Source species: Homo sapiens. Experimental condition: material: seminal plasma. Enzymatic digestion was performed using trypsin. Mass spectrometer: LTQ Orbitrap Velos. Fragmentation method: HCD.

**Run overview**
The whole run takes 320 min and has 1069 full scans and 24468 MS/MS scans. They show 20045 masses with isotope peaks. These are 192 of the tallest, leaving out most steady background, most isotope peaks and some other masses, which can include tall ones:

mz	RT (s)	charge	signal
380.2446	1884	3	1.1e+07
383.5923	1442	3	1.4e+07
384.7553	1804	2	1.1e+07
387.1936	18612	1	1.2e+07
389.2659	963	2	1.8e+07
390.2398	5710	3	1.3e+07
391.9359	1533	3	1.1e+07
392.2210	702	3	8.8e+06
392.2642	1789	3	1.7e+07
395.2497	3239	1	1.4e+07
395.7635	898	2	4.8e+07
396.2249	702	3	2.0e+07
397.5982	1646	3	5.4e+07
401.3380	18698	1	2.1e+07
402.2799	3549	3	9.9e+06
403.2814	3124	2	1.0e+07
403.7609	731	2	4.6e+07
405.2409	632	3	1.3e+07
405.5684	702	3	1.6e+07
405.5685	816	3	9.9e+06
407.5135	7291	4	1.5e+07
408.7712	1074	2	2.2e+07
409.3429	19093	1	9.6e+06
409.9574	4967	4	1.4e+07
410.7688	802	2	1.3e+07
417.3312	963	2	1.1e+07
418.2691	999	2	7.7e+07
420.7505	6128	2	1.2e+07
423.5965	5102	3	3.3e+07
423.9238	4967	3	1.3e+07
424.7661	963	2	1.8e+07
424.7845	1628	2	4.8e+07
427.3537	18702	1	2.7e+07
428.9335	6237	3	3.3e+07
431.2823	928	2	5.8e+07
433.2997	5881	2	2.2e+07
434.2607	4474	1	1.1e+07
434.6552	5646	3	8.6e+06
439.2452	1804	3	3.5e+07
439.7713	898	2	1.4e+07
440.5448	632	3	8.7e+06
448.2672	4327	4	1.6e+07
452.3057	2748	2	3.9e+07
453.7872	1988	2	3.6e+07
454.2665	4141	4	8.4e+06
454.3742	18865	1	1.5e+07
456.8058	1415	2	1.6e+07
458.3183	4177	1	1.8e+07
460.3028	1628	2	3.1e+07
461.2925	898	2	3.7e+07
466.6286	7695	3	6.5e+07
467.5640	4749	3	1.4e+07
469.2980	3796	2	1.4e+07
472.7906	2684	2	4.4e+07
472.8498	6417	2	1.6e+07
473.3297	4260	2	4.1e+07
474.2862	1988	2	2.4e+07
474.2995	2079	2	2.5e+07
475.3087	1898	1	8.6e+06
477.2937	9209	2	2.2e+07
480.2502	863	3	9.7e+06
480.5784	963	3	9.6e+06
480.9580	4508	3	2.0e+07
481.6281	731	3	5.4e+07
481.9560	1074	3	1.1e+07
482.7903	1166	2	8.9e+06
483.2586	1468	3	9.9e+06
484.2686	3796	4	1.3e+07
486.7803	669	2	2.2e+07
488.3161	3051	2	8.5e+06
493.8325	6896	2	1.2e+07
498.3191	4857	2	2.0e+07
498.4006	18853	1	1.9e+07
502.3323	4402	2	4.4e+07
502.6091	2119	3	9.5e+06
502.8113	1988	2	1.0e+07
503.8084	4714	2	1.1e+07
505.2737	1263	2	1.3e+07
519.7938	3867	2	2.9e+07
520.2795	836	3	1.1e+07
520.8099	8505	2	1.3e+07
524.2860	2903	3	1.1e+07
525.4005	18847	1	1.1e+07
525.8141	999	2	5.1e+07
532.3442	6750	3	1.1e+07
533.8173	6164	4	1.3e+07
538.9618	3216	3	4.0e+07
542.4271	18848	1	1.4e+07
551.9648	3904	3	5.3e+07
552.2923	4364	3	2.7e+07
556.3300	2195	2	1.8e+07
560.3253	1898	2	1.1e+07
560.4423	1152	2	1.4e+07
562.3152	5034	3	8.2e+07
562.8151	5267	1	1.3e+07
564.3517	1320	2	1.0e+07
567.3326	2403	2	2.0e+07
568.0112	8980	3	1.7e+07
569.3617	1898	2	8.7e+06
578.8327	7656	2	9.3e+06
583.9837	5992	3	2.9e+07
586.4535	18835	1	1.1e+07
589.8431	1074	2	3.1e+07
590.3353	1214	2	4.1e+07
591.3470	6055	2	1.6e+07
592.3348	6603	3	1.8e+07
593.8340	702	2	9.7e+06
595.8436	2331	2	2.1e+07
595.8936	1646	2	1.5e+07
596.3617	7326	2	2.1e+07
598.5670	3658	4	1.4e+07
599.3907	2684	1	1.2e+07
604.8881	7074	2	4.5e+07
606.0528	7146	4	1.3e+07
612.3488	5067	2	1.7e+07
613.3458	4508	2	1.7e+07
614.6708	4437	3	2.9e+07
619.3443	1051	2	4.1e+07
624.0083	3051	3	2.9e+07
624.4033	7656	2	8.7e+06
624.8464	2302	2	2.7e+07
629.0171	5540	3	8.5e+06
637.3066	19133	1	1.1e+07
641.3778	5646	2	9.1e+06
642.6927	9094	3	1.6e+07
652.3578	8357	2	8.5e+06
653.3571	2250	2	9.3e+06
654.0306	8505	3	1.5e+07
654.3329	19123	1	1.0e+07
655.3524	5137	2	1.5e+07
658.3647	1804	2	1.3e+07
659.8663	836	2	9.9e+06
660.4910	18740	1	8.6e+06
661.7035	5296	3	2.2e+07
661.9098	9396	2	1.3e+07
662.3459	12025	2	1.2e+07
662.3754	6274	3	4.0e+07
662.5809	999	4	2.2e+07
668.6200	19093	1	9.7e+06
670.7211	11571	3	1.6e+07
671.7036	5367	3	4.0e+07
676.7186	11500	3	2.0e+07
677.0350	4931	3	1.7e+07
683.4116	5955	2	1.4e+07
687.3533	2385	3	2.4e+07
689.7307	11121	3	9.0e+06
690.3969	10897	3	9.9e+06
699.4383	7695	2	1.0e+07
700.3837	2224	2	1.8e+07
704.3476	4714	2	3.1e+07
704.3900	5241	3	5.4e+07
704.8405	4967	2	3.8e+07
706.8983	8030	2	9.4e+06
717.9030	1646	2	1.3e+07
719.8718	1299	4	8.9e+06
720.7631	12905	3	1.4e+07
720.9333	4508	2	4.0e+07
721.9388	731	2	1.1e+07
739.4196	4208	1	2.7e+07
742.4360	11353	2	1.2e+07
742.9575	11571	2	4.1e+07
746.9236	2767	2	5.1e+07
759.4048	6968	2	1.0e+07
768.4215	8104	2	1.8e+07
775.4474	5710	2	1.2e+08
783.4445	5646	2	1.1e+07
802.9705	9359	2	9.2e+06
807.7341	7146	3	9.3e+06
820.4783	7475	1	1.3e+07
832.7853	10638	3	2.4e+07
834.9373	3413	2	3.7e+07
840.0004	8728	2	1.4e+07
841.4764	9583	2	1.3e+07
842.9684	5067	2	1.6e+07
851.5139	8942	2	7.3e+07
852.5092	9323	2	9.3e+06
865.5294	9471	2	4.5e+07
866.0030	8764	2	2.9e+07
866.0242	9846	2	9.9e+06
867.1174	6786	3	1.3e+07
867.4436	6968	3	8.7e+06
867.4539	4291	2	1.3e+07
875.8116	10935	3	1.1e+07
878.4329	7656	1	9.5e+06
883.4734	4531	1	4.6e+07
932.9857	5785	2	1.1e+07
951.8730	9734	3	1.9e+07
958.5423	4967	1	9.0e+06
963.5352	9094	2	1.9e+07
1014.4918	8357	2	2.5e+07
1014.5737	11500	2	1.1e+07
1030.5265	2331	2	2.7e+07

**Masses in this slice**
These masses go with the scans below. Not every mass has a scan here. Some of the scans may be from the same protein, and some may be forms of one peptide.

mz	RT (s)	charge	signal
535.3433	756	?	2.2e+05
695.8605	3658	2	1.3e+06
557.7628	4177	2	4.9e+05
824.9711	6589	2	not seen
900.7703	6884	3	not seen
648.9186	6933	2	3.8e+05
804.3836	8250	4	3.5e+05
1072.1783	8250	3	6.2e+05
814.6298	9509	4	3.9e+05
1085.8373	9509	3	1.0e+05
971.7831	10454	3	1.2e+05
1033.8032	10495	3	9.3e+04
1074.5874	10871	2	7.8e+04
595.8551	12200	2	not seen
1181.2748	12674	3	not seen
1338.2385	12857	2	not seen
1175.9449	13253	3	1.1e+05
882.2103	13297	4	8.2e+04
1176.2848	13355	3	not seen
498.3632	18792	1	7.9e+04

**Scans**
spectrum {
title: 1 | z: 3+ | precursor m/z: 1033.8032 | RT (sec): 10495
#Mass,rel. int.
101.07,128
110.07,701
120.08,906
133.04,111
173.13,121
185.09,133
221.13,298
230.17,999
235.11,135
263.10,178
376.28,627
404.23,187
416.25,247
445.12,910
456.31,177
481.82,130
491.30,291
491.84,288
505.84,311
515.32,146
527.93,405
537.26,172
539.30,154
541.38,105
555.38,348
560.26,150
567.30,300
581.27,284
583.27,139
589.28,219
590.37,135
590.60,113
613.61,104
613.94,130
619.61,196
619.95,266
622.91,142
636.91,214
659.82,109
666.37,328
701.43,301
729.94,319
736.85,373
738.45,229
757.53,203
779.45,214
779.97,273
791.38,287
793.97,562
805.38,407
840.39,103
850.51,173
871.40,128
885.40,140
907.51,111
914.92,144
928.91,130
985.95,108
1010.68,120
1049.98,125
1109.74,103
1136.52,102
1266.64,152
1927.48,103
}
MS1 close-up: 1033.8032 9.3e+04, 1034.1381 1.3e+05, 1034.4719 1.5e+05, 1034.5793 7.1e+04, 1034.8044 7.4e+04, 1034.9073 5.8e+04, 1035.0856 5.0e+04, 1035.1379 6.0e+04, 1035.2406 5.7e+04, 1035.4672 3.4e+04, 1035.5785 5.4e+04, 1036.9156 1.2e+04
Assignments:
416.25 b1 +(+229.16)-W
515.32 b2 +V
659.82 b8^2
736.85 b10^2 +PG
805.38 b11^2 +H
885.40 b12^2 +C(+57.02)
928.91 b13^2 +S
1049.98 b15^2 +LE
110.07 immonium H
120.08 immonium F
133.04 immonium C(cam)
230.17 cleaved tag
What it could be:
#1 (+229.16)-WVC(+57.02)TERPC(+57.02)PGHC(+57.02)SLEGGSFVTTFDA, very likely

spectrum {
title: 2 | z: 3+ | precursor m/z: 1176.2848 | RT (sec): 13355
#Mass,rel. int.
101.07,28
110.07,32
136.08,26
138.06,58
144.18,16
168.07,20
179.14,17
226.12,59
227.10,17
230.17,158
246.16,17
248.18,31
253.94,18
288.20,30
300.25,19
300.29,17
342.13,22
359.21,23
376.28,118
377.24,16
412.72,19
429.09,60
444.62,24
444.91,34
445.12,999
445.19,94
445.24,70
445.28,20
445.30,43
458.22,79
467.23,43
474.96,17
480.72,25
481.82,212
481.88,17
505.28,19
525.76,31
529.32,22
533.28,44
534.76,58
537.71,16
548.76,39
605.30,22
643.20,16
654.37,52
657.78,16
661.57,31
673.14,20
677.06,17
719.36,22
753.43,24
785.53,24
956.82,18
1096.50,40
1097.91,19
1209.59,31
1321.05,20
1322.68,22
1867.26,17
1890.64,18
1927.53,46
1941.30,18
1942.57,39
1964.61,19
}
Assignments:
376.28 y1 +K(+229.16)
246.16 y2^2 +D
654.37 y3 +Y
753.43 y4 +V
377.24 b1 +(+229.16)-F
467.23 b6^2
1096.50 b7 +Y
548.76 b7^2
1209.59 b8 +I
605.30 b8^2
1322.68 b9 +L
458.22 b6-H2O^2
101.07 immonium Q
110.07 immonium H
136.08 immonium Y
230.17 cleaved tag
What it could be:
#1 (+229.16)-FHGTC(+57.02)TYILLQSPQLPEDGALMAVYDK(+229.16) picked at isotope +1, very likely

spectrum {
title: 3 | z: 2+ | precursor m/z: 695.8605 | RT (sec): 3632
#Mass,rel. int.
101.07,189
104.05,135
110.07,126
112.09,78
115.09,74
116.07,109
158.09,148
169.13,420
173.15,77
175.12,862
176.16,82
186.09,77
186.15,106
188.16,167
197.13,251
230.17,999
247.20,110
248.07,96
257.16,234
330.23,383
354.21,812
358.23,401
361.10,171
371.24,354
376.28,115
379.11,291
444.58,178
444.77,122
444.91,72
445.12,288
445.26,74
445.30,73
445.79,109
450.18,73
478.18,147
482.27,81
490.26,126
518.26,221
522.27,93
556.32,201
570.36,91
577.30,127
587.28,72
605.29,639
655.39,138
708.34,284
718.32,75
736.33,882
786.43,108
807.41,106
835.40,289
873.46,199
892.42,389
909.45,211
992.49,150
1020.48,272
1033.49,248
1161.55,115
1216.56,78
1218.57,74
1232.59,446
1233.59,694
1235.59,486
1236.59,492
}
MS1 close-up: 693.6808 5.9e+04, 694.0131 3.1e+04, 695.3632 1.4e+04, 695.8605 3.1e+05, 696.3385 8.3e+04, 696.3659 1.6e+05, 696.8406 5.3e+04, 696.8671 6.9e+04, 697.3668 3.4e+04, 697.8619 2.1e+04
Assignments:
175.12 y1 +R
371.24 y3 +PV
556.32 y5 +GQ
655.39 y6 +V
786.43 y7 +M
873.46 y8 +S
1033.49 y9 +C(+57.02)
358.23 b1 +(+229.16)-Q
518.26 b2 +C(+57.02)
605.29 b3 +S
736.33 b4 +M
835.40 b5 +V
892.42 b6 +G
1020.48 b7 +Q
158.09 y1-NH3
257.16 y2-NH3
354.21 y3-NH3
482.27 y4-NH3
587.28 b3-H2O
718.32 b4-H2O
330.23 a1
490.26 a2
577.30 a3
708.34 a4
807.41 a5
992.49 a7
169.13 internal PV-CO
186.09 internal GQ
197.13 internal PV
248.07 internal C(+57.02)S
361.10 internal C(+57.02)SM-H2O
379.11 internal C(+57.02)SM
478.18 internal C(+57.02)SMV
101.07 immonium Q
104.05 immonium M
112.09 immonium R-NH3
230.17 cleaved tag
What it could be:
#1 (+229.16)-QC(+57.02)SMVGQPVR, near certain

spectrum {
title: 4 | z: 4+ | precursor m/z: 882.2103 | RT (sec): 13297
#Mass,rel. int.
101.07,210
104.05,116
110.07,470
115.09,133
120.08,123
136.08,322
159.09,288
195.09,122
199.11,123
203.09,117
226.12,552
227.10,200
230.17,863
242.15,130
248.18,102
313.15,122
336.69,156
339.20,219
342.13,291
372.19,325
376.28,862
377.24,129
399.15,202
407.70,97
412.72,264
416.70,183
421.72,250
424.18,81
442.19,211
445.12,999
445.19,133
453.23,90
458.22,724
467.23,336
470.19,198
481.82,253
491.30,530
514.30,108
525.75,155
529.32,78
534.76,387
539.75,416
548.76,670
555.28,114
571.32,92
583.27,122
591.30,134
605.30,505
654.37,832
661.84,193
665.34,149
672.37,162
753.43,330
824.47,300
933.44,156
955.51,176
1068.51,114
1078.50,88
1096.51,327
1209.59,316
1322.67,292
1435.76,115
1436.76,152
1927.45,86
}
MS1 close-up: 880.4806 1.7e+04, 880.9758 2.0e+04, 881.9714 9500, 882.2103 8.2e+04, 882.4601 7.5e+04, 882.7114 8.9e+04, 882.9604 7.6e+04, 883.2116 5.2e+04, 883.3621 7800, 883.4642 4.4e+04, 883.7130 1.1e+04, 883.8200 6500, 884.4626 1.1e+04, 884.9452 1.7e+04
Assignments:
376.28 y1 +K(+229.16)
491.30 y2 +D
654.37 y3 +Y
753.43 y4 +V
824.47 y5 +A
955.51 y6 +M
377.24 b1 +(+229.16)-F
514.30 b2 +H
571.32 b3 +G
672.37 b4 +T
336.69 b4^2
416.70 b5^2 +C(+57.02)
933.44 b6 +T
467.23 b6^2
1096.51 b7 +Y
548.76 b7^2
1209.59 b8 +I
605.30 b8^2
1322.67 b9 +L
661.84 b9^2
1435.76 b10 +L
407.70 b5-H2O^2
458.22 b6-H2O^2
1078.50 b7-H2O
539.75 b7-H2O^2
1068.51 a7
195.09 internal HG
199.11 internal PE-CO
203.09 internal MA
226.12 internal PQ
227.10 internal PE
242.15 internal LQ
313.15 internal QSP
339.20 internal PQL
342.13 internal PED
399.15 internal PEDG
470.19 internal PEDGA
583.27 internal PEDGAL
101.07 immonium Q
104.05 immonium M
110.07 immonium H
120.08 immonium F
136.08 immonium Y
230.17 cleaved tag
1436.76 b10+i
What it could be:
#1 (+229.16)-FHGTC(+57.02)TYILLQSPQLPEDGALMAVYDK(+229.16), near certain

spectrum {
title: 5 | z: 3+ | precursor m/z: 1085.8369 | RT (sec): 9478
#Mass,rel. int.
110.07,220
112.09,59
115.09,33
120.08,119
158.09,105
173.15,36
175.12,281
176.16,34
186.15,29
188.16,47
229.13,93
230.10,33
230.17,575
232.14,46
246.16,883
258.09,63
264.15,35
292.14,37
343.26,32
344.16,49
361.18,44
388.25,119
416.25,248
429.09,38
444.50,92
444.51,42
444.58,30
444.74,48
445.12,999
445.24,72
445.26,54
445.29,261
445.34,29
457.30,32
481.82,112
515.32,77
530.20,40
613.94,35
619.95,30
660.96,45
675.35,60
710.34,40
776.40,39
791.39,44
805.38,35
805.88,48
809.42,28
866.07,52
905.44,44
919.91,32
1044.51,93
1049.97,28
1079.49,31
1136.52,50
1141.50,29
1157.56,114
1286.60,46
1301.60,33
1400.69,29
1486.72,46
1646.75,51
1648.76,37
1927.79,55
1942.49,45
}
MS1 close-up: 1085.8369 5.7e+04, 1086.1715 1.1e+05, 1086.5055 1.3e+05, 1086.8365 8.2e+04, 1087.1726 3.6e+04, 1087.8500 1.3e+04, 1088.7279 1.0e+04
Relative to scan 1, this peptide measures about 156.10 Da heavier. Recurring here: scan 1's b1, b2, b11^2 and b15^2.
Assignments:
175.12 y1 +R
246.16 y2 +A
361.18 y3 +D
710.34 y6 +TTF
809.42 y7 +V
1157.56 y11
1286.60 y12 +E
1486.72 y14 +SL
1646.75 y15 +C(+57.02)
416.25 b1 +(+229.16)-W
515.32 b2 +V
675.35 b3 +C(+57.02)
776.40 b4 +T
905.44 b5 +E
805.38 b11^2
1049.97 b15^2
158.09 y1-NH3
229.13 y2-NH3
344.16 y3-NH3
1044.51 b6-NH3
1301.60 b8-NH3
919.91 b13-H2O^2
1141.50 b18-H2O^2
388.25 a1
230.10 internal PC(+57.02)-CO
258.09 internal PC(+57.02)
292.14 internal PGH
110.07 immonium H
112.09 immonium R-NH3
120.08 immonium F
230.17 cleaved tag
805.88 b11^2+i
What it could be:
#1 (+229.16)-WVC(+57.02)TERPC(+57.02)PGHC(+57.02)SLEGGSFVTTFDAR, near certain

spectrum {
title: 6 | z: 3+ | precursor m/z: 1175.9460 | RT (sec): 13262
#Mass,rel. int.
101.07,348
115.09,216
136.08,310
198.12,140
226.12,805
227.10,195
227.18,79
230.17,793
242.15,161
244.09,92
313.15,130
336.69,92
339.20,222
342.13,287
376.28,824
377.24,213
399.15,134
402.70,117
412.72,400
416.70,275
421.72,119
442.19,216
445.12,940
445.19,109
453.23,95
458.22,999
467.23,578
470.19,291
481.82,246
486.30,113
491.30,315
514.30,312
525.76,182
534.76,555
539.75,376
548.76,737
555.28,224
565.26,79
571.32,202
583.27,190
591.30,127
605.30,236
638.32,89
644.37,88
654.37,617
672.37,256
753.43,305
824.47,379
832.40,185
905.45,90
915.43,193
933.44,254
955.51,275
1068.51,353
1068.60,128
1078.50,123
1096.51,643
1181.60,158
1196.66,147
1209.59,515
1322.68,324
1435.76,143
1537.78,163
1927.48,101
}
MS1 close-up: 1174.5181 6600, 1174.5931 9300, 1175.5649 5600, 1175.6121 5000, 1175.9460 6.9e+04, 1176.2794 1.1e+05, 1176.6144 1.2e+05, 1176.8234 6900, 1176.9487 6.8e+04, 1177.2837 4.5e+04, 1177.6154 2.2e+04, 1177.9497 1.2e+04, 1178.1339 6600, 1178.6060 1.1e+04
Same neutral mass as scan 4, at another charge. The peaks in common include scan 4's b9, b10, y1, y2, y3, y4, y5 and y6.
Assignments:
376.28 y1 +K(+229.16)
491.30 y2 +D
654.37 y3 +Y
753.43 y4 +V
824.47 y5 +A
955.51 y6 +M
1068.60 y7 +L
1196.66 y9 +GA
1537.78 y12 +PED
377.24 b1 +(+229.16)-F
514.30 b2 +H
571.32 b3 +G
672.37 b4 +T
336.69 b4^2
832.40 b5 +C(+57.02)
416.70 b5^2
933.44 b6 +T
467.23 b6^2
1096.51 b7 +Y
548.76 b7^2
1209.59 b8 +I
605.30 b8^2
1322.68 b9 +L
1435.76 b10 +L
915.43 b6-H2O
458.22 b6-H2O^2
1078.50 b7-H2O
539.75 b7-H2O^2
486.30 a2
644.37 a4
905.45 a6
1068.51 a7
1181.60 a8
198.12 internal PQ-CO
226.12 internal PQ
227.10 internal PE
227.18 internal IL
242.15 internal LQ
244.09 internal DGA
313.15 internal QSP
339.20 internal PQL
342.13 internal PED
399.15 internal PEDG
470.19 internal PEDGA
583.27 internal PEDGAL
101.07 immonium Q
136.08 immonium Y
230.17 cleaved tag
What it could be:
#1 (+229.16)-FHGTC(+57.02)TYILLQSPQLPEDGALMAVYDK(+229.16), near certain

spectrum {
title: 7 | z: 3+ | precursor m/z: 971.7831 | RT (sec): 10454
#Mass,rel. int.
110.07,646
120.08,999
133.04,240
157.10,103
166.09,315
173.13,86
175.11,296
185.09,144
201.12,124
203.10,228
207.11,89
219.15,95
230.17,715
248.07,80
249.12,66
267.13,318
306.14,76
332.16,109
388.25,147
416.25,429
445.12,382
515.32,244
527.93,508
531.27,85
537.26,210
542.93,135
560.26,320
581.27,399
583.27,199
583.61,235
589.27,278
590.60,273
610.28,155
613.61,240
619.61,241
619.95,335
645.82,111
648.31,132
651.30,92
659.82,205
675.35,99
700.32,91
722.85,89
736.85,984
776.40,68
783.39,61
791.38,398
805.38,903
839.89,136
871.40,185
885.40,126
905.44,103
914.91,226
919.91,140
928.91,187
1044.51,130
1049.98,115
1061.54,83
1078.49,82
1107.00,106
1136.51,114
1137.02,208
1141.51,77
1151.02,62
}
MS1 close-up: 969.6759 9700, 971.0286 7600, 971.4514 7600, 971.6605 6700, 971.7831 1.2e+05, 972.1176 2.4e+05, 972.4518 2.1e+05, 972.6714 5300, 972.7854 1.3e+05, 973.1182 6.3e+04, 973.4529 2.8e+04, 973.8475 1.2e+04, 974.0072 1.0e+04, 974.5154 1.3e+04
Against scan 1, this peptide measures about 186.06 Da lighter. The peaks in common include scan 1's b1, b2, b8^2, b10^2, b11^2, b12^2, b13^2 and b15^2.
Assignments:
166.09 y1 +F
267.13 y2 +T
416.25 b1 +(+229.16)-W
515.32 b2 +V
675.35 b3 +C(+57.02)
776.40 b4 +T
905.44 b5 +E
1061.54 b6 +R
531.27 b6^2
659.82 b8^2 +PC(+57.02)
736.85 b10^2 +PG
805.38 b11^2 +H
885.40 b12^2 +C(+57.02)
928.91 b13^2 +S
1049.98 b15^2 +LE
1078.49 b16^2 +G
1107.00 b17^2 +G
249.12 y2-H2O
1044.51 b6-NH3
651.30 b8-NH3^2
919.91 b13-H2O^2
1141.51 b18-H2O^2
388.25 a1
173.13 internal SL-CO
175.11 internal TT-CO
185.09 internal TT-H2O
201.12 internal SL
203.10 internal TT
248.07 internal C(+57.02)S
110.07 immonium H
120.08 immonium F
133.04 immonium C(cam)
230.17 cleaved tag
What it could be:
#1 (+229.16)-WVC(+57.02)TERPC(+57.02)PGHC(+57.02)SLEGGSFVTTF, near certain

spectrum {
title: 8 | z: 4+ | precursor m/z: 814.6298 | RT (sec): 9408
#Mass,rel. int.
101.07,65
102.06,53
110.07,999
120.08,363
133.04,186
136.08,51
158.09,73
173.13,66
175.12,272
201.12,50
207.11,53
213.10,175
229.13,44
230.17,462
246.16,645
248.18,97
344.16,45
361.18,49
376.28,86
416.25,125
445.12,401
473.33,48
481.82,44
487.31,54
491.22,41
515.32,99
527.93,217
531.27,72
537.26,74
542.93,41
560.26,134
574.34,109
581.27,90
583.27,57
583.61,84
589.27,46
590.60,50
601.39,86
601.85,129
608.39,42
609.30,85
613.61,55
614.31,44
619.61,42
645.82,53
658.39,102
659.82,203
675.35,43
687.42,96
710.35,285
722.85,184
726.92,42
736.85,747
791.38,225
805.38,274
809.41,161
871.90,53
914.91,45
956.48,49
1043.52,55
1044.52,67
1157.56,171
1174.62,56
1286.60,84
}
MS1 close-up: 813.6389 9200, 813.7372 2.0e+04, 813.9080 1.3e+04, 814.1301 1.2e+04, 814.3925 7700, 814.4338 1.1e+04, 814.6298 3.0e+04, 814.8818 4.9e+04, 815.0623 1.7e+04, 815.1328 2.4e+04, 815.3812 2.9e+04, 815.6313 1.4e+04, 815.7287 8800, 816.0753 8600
The same neutral mass as scan 5, at another charge. Recurring here: scan 5's b11^2, y1, y2, y3, y6, y7, y11 and y12.
Assignments:
175.12 y1 +R
246.16 y2 +A
361.18 y3 +D
609.30 y5 +TF
710.35 y6 +T
809.41 y7 +V
956.48 y8 +F
1043.52 y9 +S
1157.56 y11 +GG
1286.60 y12 +E
416.25 b1 +(+229.16)-W
515.32 b2 +V
675.35 b3 +C(+57.02)
531.27 b6^2 +TER
659.82 b8^2 +PC(+57.02)
736.85 b10^2 +PG
805.38 b11^2 +H
537.26 b11^3
590.60 b12^3 +C(+57.02)
619.61 b13^3 +S
158.09 y1-NH3
229.13 y2-NH3
344.16 y3-NH3
491.22 y4-NH3
1044.52 b6-NH3
173.13 internal SL-CO
201.12 internal SL
102.06 immonium E
110.07 immonium H
120.08 immonium F
133.04 immonium C(cam)
230.17 cleaved tag
What it could be:
#1 (+229.16)-WVC(+57.02)TERPC(+57.02)PGHC(+57.02)SLEGGSFVTTFDAR, near certain

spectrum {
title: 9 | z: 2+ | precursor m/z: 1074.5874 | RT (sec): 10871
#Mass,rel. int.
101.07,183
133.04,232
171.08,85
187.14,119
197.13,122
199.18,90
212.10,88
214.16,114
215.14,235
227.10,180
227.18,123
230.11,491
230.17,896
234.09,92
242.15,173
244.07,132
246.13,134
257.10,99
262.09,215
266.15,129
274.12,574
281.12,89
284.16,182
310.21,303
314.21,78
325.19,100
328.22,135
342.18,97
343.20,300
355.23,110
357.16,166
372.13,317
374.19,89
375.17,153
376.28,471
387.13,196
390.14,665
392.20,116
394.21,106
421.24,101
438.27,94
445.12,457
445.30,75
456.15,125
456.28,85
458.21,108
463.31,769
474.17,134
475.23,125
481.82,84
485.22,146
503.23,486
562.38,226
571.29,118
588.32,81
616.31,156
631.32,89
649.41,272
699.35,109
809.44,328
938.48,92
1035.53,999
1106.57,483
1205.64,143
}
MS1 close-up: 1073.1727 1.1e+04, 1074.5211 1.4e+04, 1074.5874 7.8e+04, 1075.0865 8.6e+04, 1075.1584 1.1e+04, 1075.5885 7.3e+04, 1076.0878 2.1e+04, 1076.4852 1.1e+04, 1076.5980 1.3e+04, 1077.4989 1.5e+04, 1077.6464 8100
Assignments:
376.28 y1 +K(+229.16)
463.31 y2 +S
562.38 y3 +V
649.41 y4 +S
809.44 y5 +C(+57.02)
938.48 y6 +E
1035.53 y7 +P
1106.57 y8 +A
1205.64 y9 +V
274.12 b2 +IC(+57.02)
375.17 b3 +T
503.23 b4 +Q
616.31 b5 +L
445.30 y2-H2O
357.16 b3-H2O
485.22 b4-H2O
246.13 a2
475.23 a4
588.32 a5
187.14 internal LT-CO
197.13 internal LT-H2O
199.18 internal LL-CO
212.10 internal TQ-H2O
214.16 internal QL-CO
215.14 internal LT
227.10 internal PE
227.18 internal LL
230.11 internal TQ
234.09 internal C(+57.02)T-CO
242.15 internal QL
244.07 internal C(+57.02)T-H2O
262.09 internal C(+57.02)T
310.21 internal LLT-H2O
314.21 internal TLV
325.19 internal TQL-H2O
328.22 internal LLT
343.20 internal TQL
355.23 internal QLL
372.13 internal C(+57.02)TQ-H2O
387.13 internal PEC(+57.02)
390.14 internal C(+57.02)TQ
456.28 internal TQLL
474.17 internal PEC(+57.02)S
101.07 immonium Q
133.04 immonium C(cam)
230.17 cleaved tag
What it could be:
#1 IC(+57.02)TQLLTLVAPEC(+57.02)SVSK(+229.16), near certain

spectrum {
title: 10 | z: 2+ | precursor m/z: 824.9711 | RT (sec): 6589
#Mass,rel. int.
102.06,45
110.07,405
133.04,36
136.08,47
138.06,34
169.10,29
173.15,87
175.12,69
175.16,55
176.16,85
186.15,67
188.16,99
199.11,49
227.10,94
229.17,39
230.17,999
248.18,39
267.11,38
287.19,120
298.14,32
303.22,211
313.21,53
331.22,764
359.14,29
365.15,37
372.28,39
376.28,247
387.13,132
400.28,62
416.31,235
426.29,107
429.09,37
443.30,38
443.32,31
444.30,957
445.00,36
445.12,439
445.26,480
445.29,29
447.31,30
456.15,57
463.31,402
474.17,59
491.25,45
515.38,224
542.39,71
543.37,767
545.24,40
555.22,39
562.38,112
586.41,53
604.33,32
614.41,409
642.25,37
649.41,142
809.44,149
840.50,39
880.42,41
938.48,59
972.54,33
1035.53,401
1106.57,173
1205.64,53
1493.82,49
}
Relative to scan 9, the neutral mass is about 499.23 Da lighter. Recurring here: that scan's y2, y3, y4, y5, y6, y7, y8 and y9.
Assignments:
376.28 y1 +K(+229.16)
463.31 y2 +S
562.38 y3 +V
649.41 y4 +S
809.44 y5 +C(+57.02)
938.48 y6 +E
1035.53 y7 +P
1106.57 y8 +A
1205.64 y9 +V
331.22 b1 +(+229.16)-T
444.30 b2 +L
543.37 b3 +V
614.41 b4 +A
840.50 b6 +PE
445.29 y2-H2O
426.29 b2-H2O
303.22 a1
416.31 a2
515.38 a3
586.41 a4
169.10 internal AP
199.11 internal PE-CO
227.10 internal PE
298.14 internal APE
387.13 internal PEC(+57.02)
474.17 internal PEC(+57.02)S
102.06 immonium E
133.04 immonium C(cam)
230.17 cleaved tag
What it could be:
#1 (+229.16)-TLVAPEC(+57.02)SVSK(+229.16), near certain

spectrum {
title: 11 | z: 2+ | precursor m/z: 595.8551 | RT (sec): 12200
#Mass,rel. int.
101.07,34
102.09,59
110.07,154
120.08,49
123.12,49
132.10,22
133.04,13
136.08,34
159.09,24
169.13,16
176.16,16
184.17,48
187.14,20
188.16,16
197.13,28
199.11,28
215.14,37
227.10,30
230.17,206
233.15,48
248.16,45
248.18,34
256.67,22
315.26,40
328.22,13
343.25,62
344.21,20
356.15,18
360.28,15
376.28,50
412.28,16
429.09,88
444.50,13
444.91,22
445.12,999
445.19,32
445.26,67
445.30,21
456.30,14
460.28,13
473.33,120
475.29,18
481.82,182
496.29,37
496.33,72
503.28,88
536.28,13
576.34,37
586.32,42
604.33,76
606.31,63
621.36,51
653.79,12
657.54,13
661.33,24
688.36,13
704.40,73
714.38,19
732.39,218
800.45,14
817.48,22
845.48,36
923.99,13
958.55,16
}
Assignments:
132.10 y1 +L
233.15 y2 +T
343.25 b1 +(+229.16)-I
503.28 b2 +C(+57.02)
604.33 b3 +T
732.39 b4 +Q
845.48 b5 +L
958.55 b6 +L
215.14 y2-H2O
328.22 y3-H2O
586.32 b3-H2O
714.38 b4-H2O
315.26 a1
475.29 a2
576.34 a3
704.40 a4
817.48 a5
101.07 immonium Q
133.04 immonium C(cam)
230.17 cleaved tag
What it could be:
#1 (+229.16)-IC(+57.02)TQLLTL, near certain

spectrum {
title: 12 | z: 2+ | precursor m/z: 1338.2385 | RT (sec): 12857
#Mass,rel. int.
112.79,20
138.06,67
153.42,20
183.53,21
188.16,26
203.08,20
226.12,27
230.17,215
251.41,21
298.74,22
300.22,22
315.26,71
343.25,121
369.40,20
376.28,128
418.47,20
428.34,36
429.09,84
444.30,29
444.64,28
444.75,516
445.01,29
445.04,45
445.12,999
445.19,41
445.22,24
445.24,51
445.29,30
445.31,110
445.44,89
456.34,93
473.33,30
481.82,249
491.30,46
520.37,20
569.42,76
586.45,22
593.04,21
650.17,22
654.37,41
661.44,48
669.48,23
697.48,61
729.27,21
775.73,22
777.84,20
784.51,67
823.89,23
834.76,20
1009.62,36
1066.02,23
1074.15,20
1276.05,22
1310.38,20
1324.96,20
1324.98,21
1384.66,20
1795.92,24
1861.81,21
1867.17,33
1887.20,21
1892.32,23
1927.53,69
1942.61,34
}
Relative to scan 4, the neutral mass is about 850.35 Da lighter. Recurring here: that scan's y1, y2 and y3.
Assignments:
376.28 y1 +K(+229.16)
491.30 y2 +D
654.37 y3 +Y
343.25 b1 +(+229.16)-I
456.34 b2 +L
569.42 b3 +L
697.48 b4 +Q
784.51 b5 +S
1009.62 b7 +PQ
315.26 a1
428.34 a2
669.48 a4
230.17 cleaved tag
What it could be:
#1 (+229.16)-ILLQSPQLPEDGALM(+15.99)AVYDK(+229.16), very likely

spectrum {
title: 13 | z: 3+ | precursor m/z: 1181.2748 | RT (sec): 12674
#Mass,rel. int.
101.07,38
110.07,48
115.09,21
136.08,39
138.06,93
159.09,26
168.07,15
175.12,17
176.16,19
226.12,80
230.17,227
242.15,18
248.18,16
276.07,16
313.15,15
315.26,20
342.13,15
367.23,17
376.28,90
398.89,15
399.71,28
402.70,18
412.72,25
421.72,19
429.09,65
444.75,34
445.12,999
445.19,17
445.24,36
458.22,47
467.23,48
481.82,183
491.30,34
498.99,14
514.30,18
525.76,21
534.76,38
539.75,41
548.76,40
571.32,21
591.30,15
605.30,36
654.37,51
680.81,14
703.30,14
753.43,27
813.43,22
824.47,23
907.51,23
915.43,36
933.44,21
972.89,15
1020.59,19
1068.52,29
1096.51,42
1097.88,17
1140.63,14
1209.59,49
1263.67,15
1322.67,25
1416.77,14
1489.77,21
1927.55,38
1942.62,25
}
Compared with scan 6, the neutral mass is about 15.99 Da heavier. Shared peaks include scan 6's b8, b8^2, b9, y1, y2, y3, y4 and y5.
Assignments:
376.28 y1 +K(+229.16)
491.30 y2 +D
654.37 y3 +Y
753.43 y4 +V
824.47 y5 +A
514.30 b2 +(+229.16)-FH
571.32 b3 +G
933.44 b6 +TC(+57.02)T
467.23 b6^2
1096.51 b7 +Y
548.76 b7^2
1209.59 b8 +I
605.30 b8^2
1322.67 b9 +L
907.51 y6-CH4SO
1020.59 y7-CH4SO
1263.67 y10-CH4SO
1489.77 y12-CH4SO
915.43 b6-H2O
458.22 b6-H2O^2
539.75 b7-H2O^2
1068.52 a7
242.15 internal GAL
313.15 internal QSP
342.13 internal PED
101.07 immonium Q
110.07 immonium H
136.08 immonium Y
230.17 cleaved tag
What it could be:
#1 (+229.16)-FHGTC(+57.02)TYILLQSPQLPEDGALM(+15.99)AVYDK(+229.16), very likely

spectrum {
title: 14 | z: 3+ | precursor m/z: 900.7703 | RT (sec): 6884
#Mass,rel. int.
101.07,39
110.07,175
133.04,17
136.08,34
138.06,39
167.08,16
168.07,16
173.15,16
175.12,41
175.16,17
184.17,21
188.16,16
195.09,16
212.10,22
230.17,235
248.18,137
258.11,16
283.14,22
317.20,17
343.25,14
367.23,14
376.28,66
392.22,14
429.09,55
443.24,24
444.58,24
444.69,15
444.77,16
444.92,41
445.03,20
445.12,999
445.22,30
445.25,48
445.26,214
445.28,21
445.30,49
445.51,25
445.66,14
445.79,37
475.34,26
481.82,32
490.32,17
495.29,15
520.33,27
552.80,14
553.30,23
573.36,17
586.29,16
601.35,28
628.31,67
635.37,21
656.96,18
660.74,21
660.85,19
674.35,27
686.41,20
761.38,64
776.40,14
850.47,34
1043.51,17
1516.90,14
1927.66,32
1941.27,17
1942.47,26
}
Assignments:
376.28 y1 +K(+229.16)
475.34 y2 +V
635.37 y3 +C(+57.02)
850.47 y6 +GSA
317.20 b1 +(+229.16)-S
601.35 b4 +VGQ
761.38 b5 +C(+57.02)
1043.51 b8 +PAN
445.30 a3
573.36 a4
101.07 immonium Q
133.04 immonium C(cam)
136.08 immonium Y
230.17 cleaved tag
What it could be:
#1 (+229.16)-SVGQC(+57.02)PANQVYQEC(+57.02)GSAC(+57.02)VK(+229.16), very likely

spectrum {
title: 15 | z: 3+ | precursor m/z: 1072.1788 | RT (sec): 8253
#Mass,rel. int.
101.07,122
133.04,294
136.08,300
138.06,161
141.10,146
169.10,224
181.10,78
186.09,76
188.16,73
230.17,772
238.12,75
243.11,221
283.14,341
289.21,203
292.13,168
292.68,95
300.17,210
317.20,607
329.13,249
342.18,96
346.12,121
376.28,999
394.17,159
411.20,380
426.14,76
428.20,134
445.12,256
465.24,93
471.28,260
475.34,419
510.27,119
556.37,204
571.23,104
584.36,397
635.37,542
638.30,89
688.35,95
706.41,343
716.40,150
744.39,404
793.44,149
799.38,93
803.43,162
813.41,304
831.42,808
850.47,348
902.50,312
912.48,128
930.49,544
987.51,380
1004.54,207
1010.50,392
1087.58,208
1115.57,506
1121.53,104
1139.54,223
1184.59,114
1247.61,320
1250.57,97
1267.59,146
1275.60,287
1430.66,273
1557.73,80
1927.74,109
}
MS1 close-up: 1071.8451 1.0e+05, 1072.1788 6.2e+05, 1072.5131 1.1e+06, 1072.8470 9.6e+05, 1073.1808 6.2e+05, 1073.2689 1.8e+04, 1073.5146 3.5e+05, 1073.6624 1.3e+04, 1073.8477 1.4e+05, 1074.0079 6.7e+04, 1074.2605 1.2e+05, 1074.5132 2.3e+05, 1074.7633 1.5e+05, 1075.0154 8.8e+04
Against scan 14, the neutral mass is about 514.23 Da heavier. Shared peaks include that scan's b1, y1, y2, y3 and y6. Shifted by that mass: that scan's b4 to 1115.57 (b9 here), b5 to 1275.60 (b10 here), b8 to 1557.73 (b13 here).
Assignments:
376.28 y1 +K(+229.16)
475.34 y2 +V
635.37 y3 +C(+57.02)
706.41 y4 +A
793.44 y5 +S
850.47 y6 +G
1010.50 y7 +C(+57.02)
1139.54 y8 +E
1267.59 y9 +Q
1430.66 y10 +Y
317.20 b1 +(+229.16)-S
471.28 b3 +PG
584.36 b4 +L
744.39 b5 +C(+57.02)
831.42 b6 +S
930.49 b7 +V
987.51 b8 +G
1115.57 b9 +Q
1275.60 b10 +C(+57.02)
1557.73 b13 +PAN
1121.53 y8-H2O
1250.57 y9-NH3
813.41 b6-H2O
912.48 b7-H2O
289.21 a1
556.37 a4
716.40 a5
803.43 a6
902.50 a7
1087.58 a9
1247.61 a10
141.10 internal PA-CO
169.10 internal PA
186.09 internal GQ
243.11 internal NQ
283.14 internal PAN
292.13 internal YQ
329.13 internal C(+57.02)PA
342.18 internal NQV
346.12 internal GQC(+57.02)
411.20 internal PANQ
428.20 internal PGLC(+57.02)
510.27 internal PANQV
101.07 immonium Q
133.04 immonium C(cam)
136.08 immonium Y
230.17 cleaved tag
What it could be:
#1 (+229.16)-SPGLC(+57.02)SVGQC(+57.02)PANQVYQEC(+57.02)GSAC(+57.02)VK(+229.16), near certain

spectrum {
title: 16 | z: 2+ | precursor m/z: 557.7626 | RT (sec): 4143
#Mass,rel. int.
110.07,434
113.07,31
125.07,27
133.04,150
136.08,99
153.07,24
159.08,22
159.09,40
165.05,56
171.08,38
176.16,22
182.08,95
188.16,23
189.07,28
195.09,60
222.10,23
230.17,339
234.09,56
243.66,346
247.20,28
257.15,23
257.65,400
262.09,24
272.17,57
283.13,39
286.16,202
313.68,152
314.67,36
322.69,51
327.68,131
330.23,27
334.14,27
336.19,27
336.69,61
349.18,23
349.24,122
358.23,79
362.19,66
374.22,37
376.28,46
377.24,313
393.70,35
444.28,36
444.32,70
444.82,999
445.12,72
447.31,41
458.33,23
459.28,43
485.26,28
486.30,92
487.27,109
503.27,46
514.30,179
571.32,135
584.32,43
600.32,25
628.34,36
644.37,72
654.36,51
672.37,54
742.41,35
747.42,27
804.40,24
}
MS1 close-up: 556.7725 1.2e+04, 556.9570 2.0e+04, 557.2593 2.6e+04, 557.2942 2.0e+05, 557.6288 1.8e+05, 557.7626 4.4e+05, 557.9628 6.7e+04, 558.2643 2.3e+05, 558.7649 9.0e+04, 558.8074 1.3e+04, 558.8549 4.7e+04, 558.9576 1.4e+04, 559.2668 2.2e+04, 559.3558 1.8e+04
Relative to scan 4, this peptide measures about 2411.30 Da lighter. The peaks in common include scan 4's b1, b2, b3, b4 and b4^2.
Assignments:
182.08 y1 +Y
283.13 y2 +T
377.24 b1 +(+229.16)-F
514.30 b2 +H
571.32 b3 +G
672.37 b4 +T
336.69 b4^2
654.36 b4-H2O
327.68 b4-H2O^2
349.24 a1
486.30 a2
644.37 a4
110.07 immonium H
133.04 immonium C(cam)
136.08 immonium Y
230.17 cleaved tag
What it could be:
#1 (+229.16)-FHGTC(+57.02)TY, near certain

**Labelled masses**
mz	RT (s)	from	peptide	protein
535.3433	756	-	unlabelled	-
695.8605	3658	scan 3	(+229.16)-QC(+57.02)SMVGQPVR	MUC6
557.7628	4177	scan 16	(+229.16)-FHGTC(+57.02)TY	MUC6
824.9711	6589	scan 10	(+229.16)-TLVAPEC(+57.02)SVSK(+229.16)	MUC6
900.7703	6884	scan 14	(+229.16)-SVGQC(+57.02)PANQVYQEC(+57.02)GSAC(+57.02)VK(+229.16)	MUC6
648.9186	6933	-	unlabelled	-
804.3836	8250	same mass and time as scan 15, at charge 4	(+229.16)-SPGLC(+57.02)SVGQC(+57.02)PANQVYQEC(+57.02)GSAC(+57.02)VK(+229.16)	MUC6
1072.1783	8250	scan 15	(+229.16)-SPGLC(+57.02)SVGQC(+57.02)PANQVYQEC(+57.02)GSAC(+57.02)VK(+229.16)	MUC6
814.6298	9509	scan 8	(+229.16)-WVC(+57.02)TERPC(+57.02)PGHC(+57.02)SLEGGSFVTTFDAR	MUC6
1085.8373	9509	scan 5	(+229.16)-WVC(+57.02)TERPC(+57.02)PGHC(+57.02)SLEGGSFVTTFDAR	MUC6
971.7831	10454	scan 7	(+229.16)-WVC(+57.02)TERPC(+57.02)PGHC(+57.02)SLEGGSFVTTF	MUC6
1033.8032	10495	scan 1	(+229.16)-WVC(+57.02)TERPC(+57.02)PGHC(+57.02)SLEGGSFVTTFDA	MUC6
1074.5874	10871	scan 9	IC(+57.02)TQLLTLVAPEC(+57.02)SVSK(+229.16)	MUC6
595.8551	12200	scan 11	(+229.16)-IC(+57.02)TQLLTL	MUC6
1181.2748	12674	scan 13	(+229.16)-FHGTC(+57.02)TYILLQSPQLPEDGALM(+15.99)AVYDK(+229.16)	MUC6
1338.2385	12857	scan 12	(+229.16)-ILLQSPQLPEDGALM(+15.99)AVYDK(+229.16)	MUC6
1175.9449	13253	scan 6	(+229.16)-FHGTC(+57.02)TYILLQSPQLPEDGALMAVYDK(+229.16)	MUC6
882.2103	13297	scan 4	(+229.16)-FHGTC(+57.02)TYILLQSPQLPEDGALMAVYDK(+229.16)	MUC6
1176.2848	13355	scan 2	(+229.16)-FHGTC(+57.02)TYILLQSPQLPEDGALMAVYDK(+229.16) picked at isotope +1	MUC6
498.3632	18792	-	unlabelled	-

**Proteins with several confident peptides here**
- Scans 1, 2, 3, 4, 5, 6, 7, 8, 9, 10, 11, 12, 13, 14, 15 and 16: 12 peptides of Mucin-6 (MUC6, Q6W4X9). These scans cover residues 231-247, 280-289, 293-317, 386-411 and 415-441 of its 2439 residues.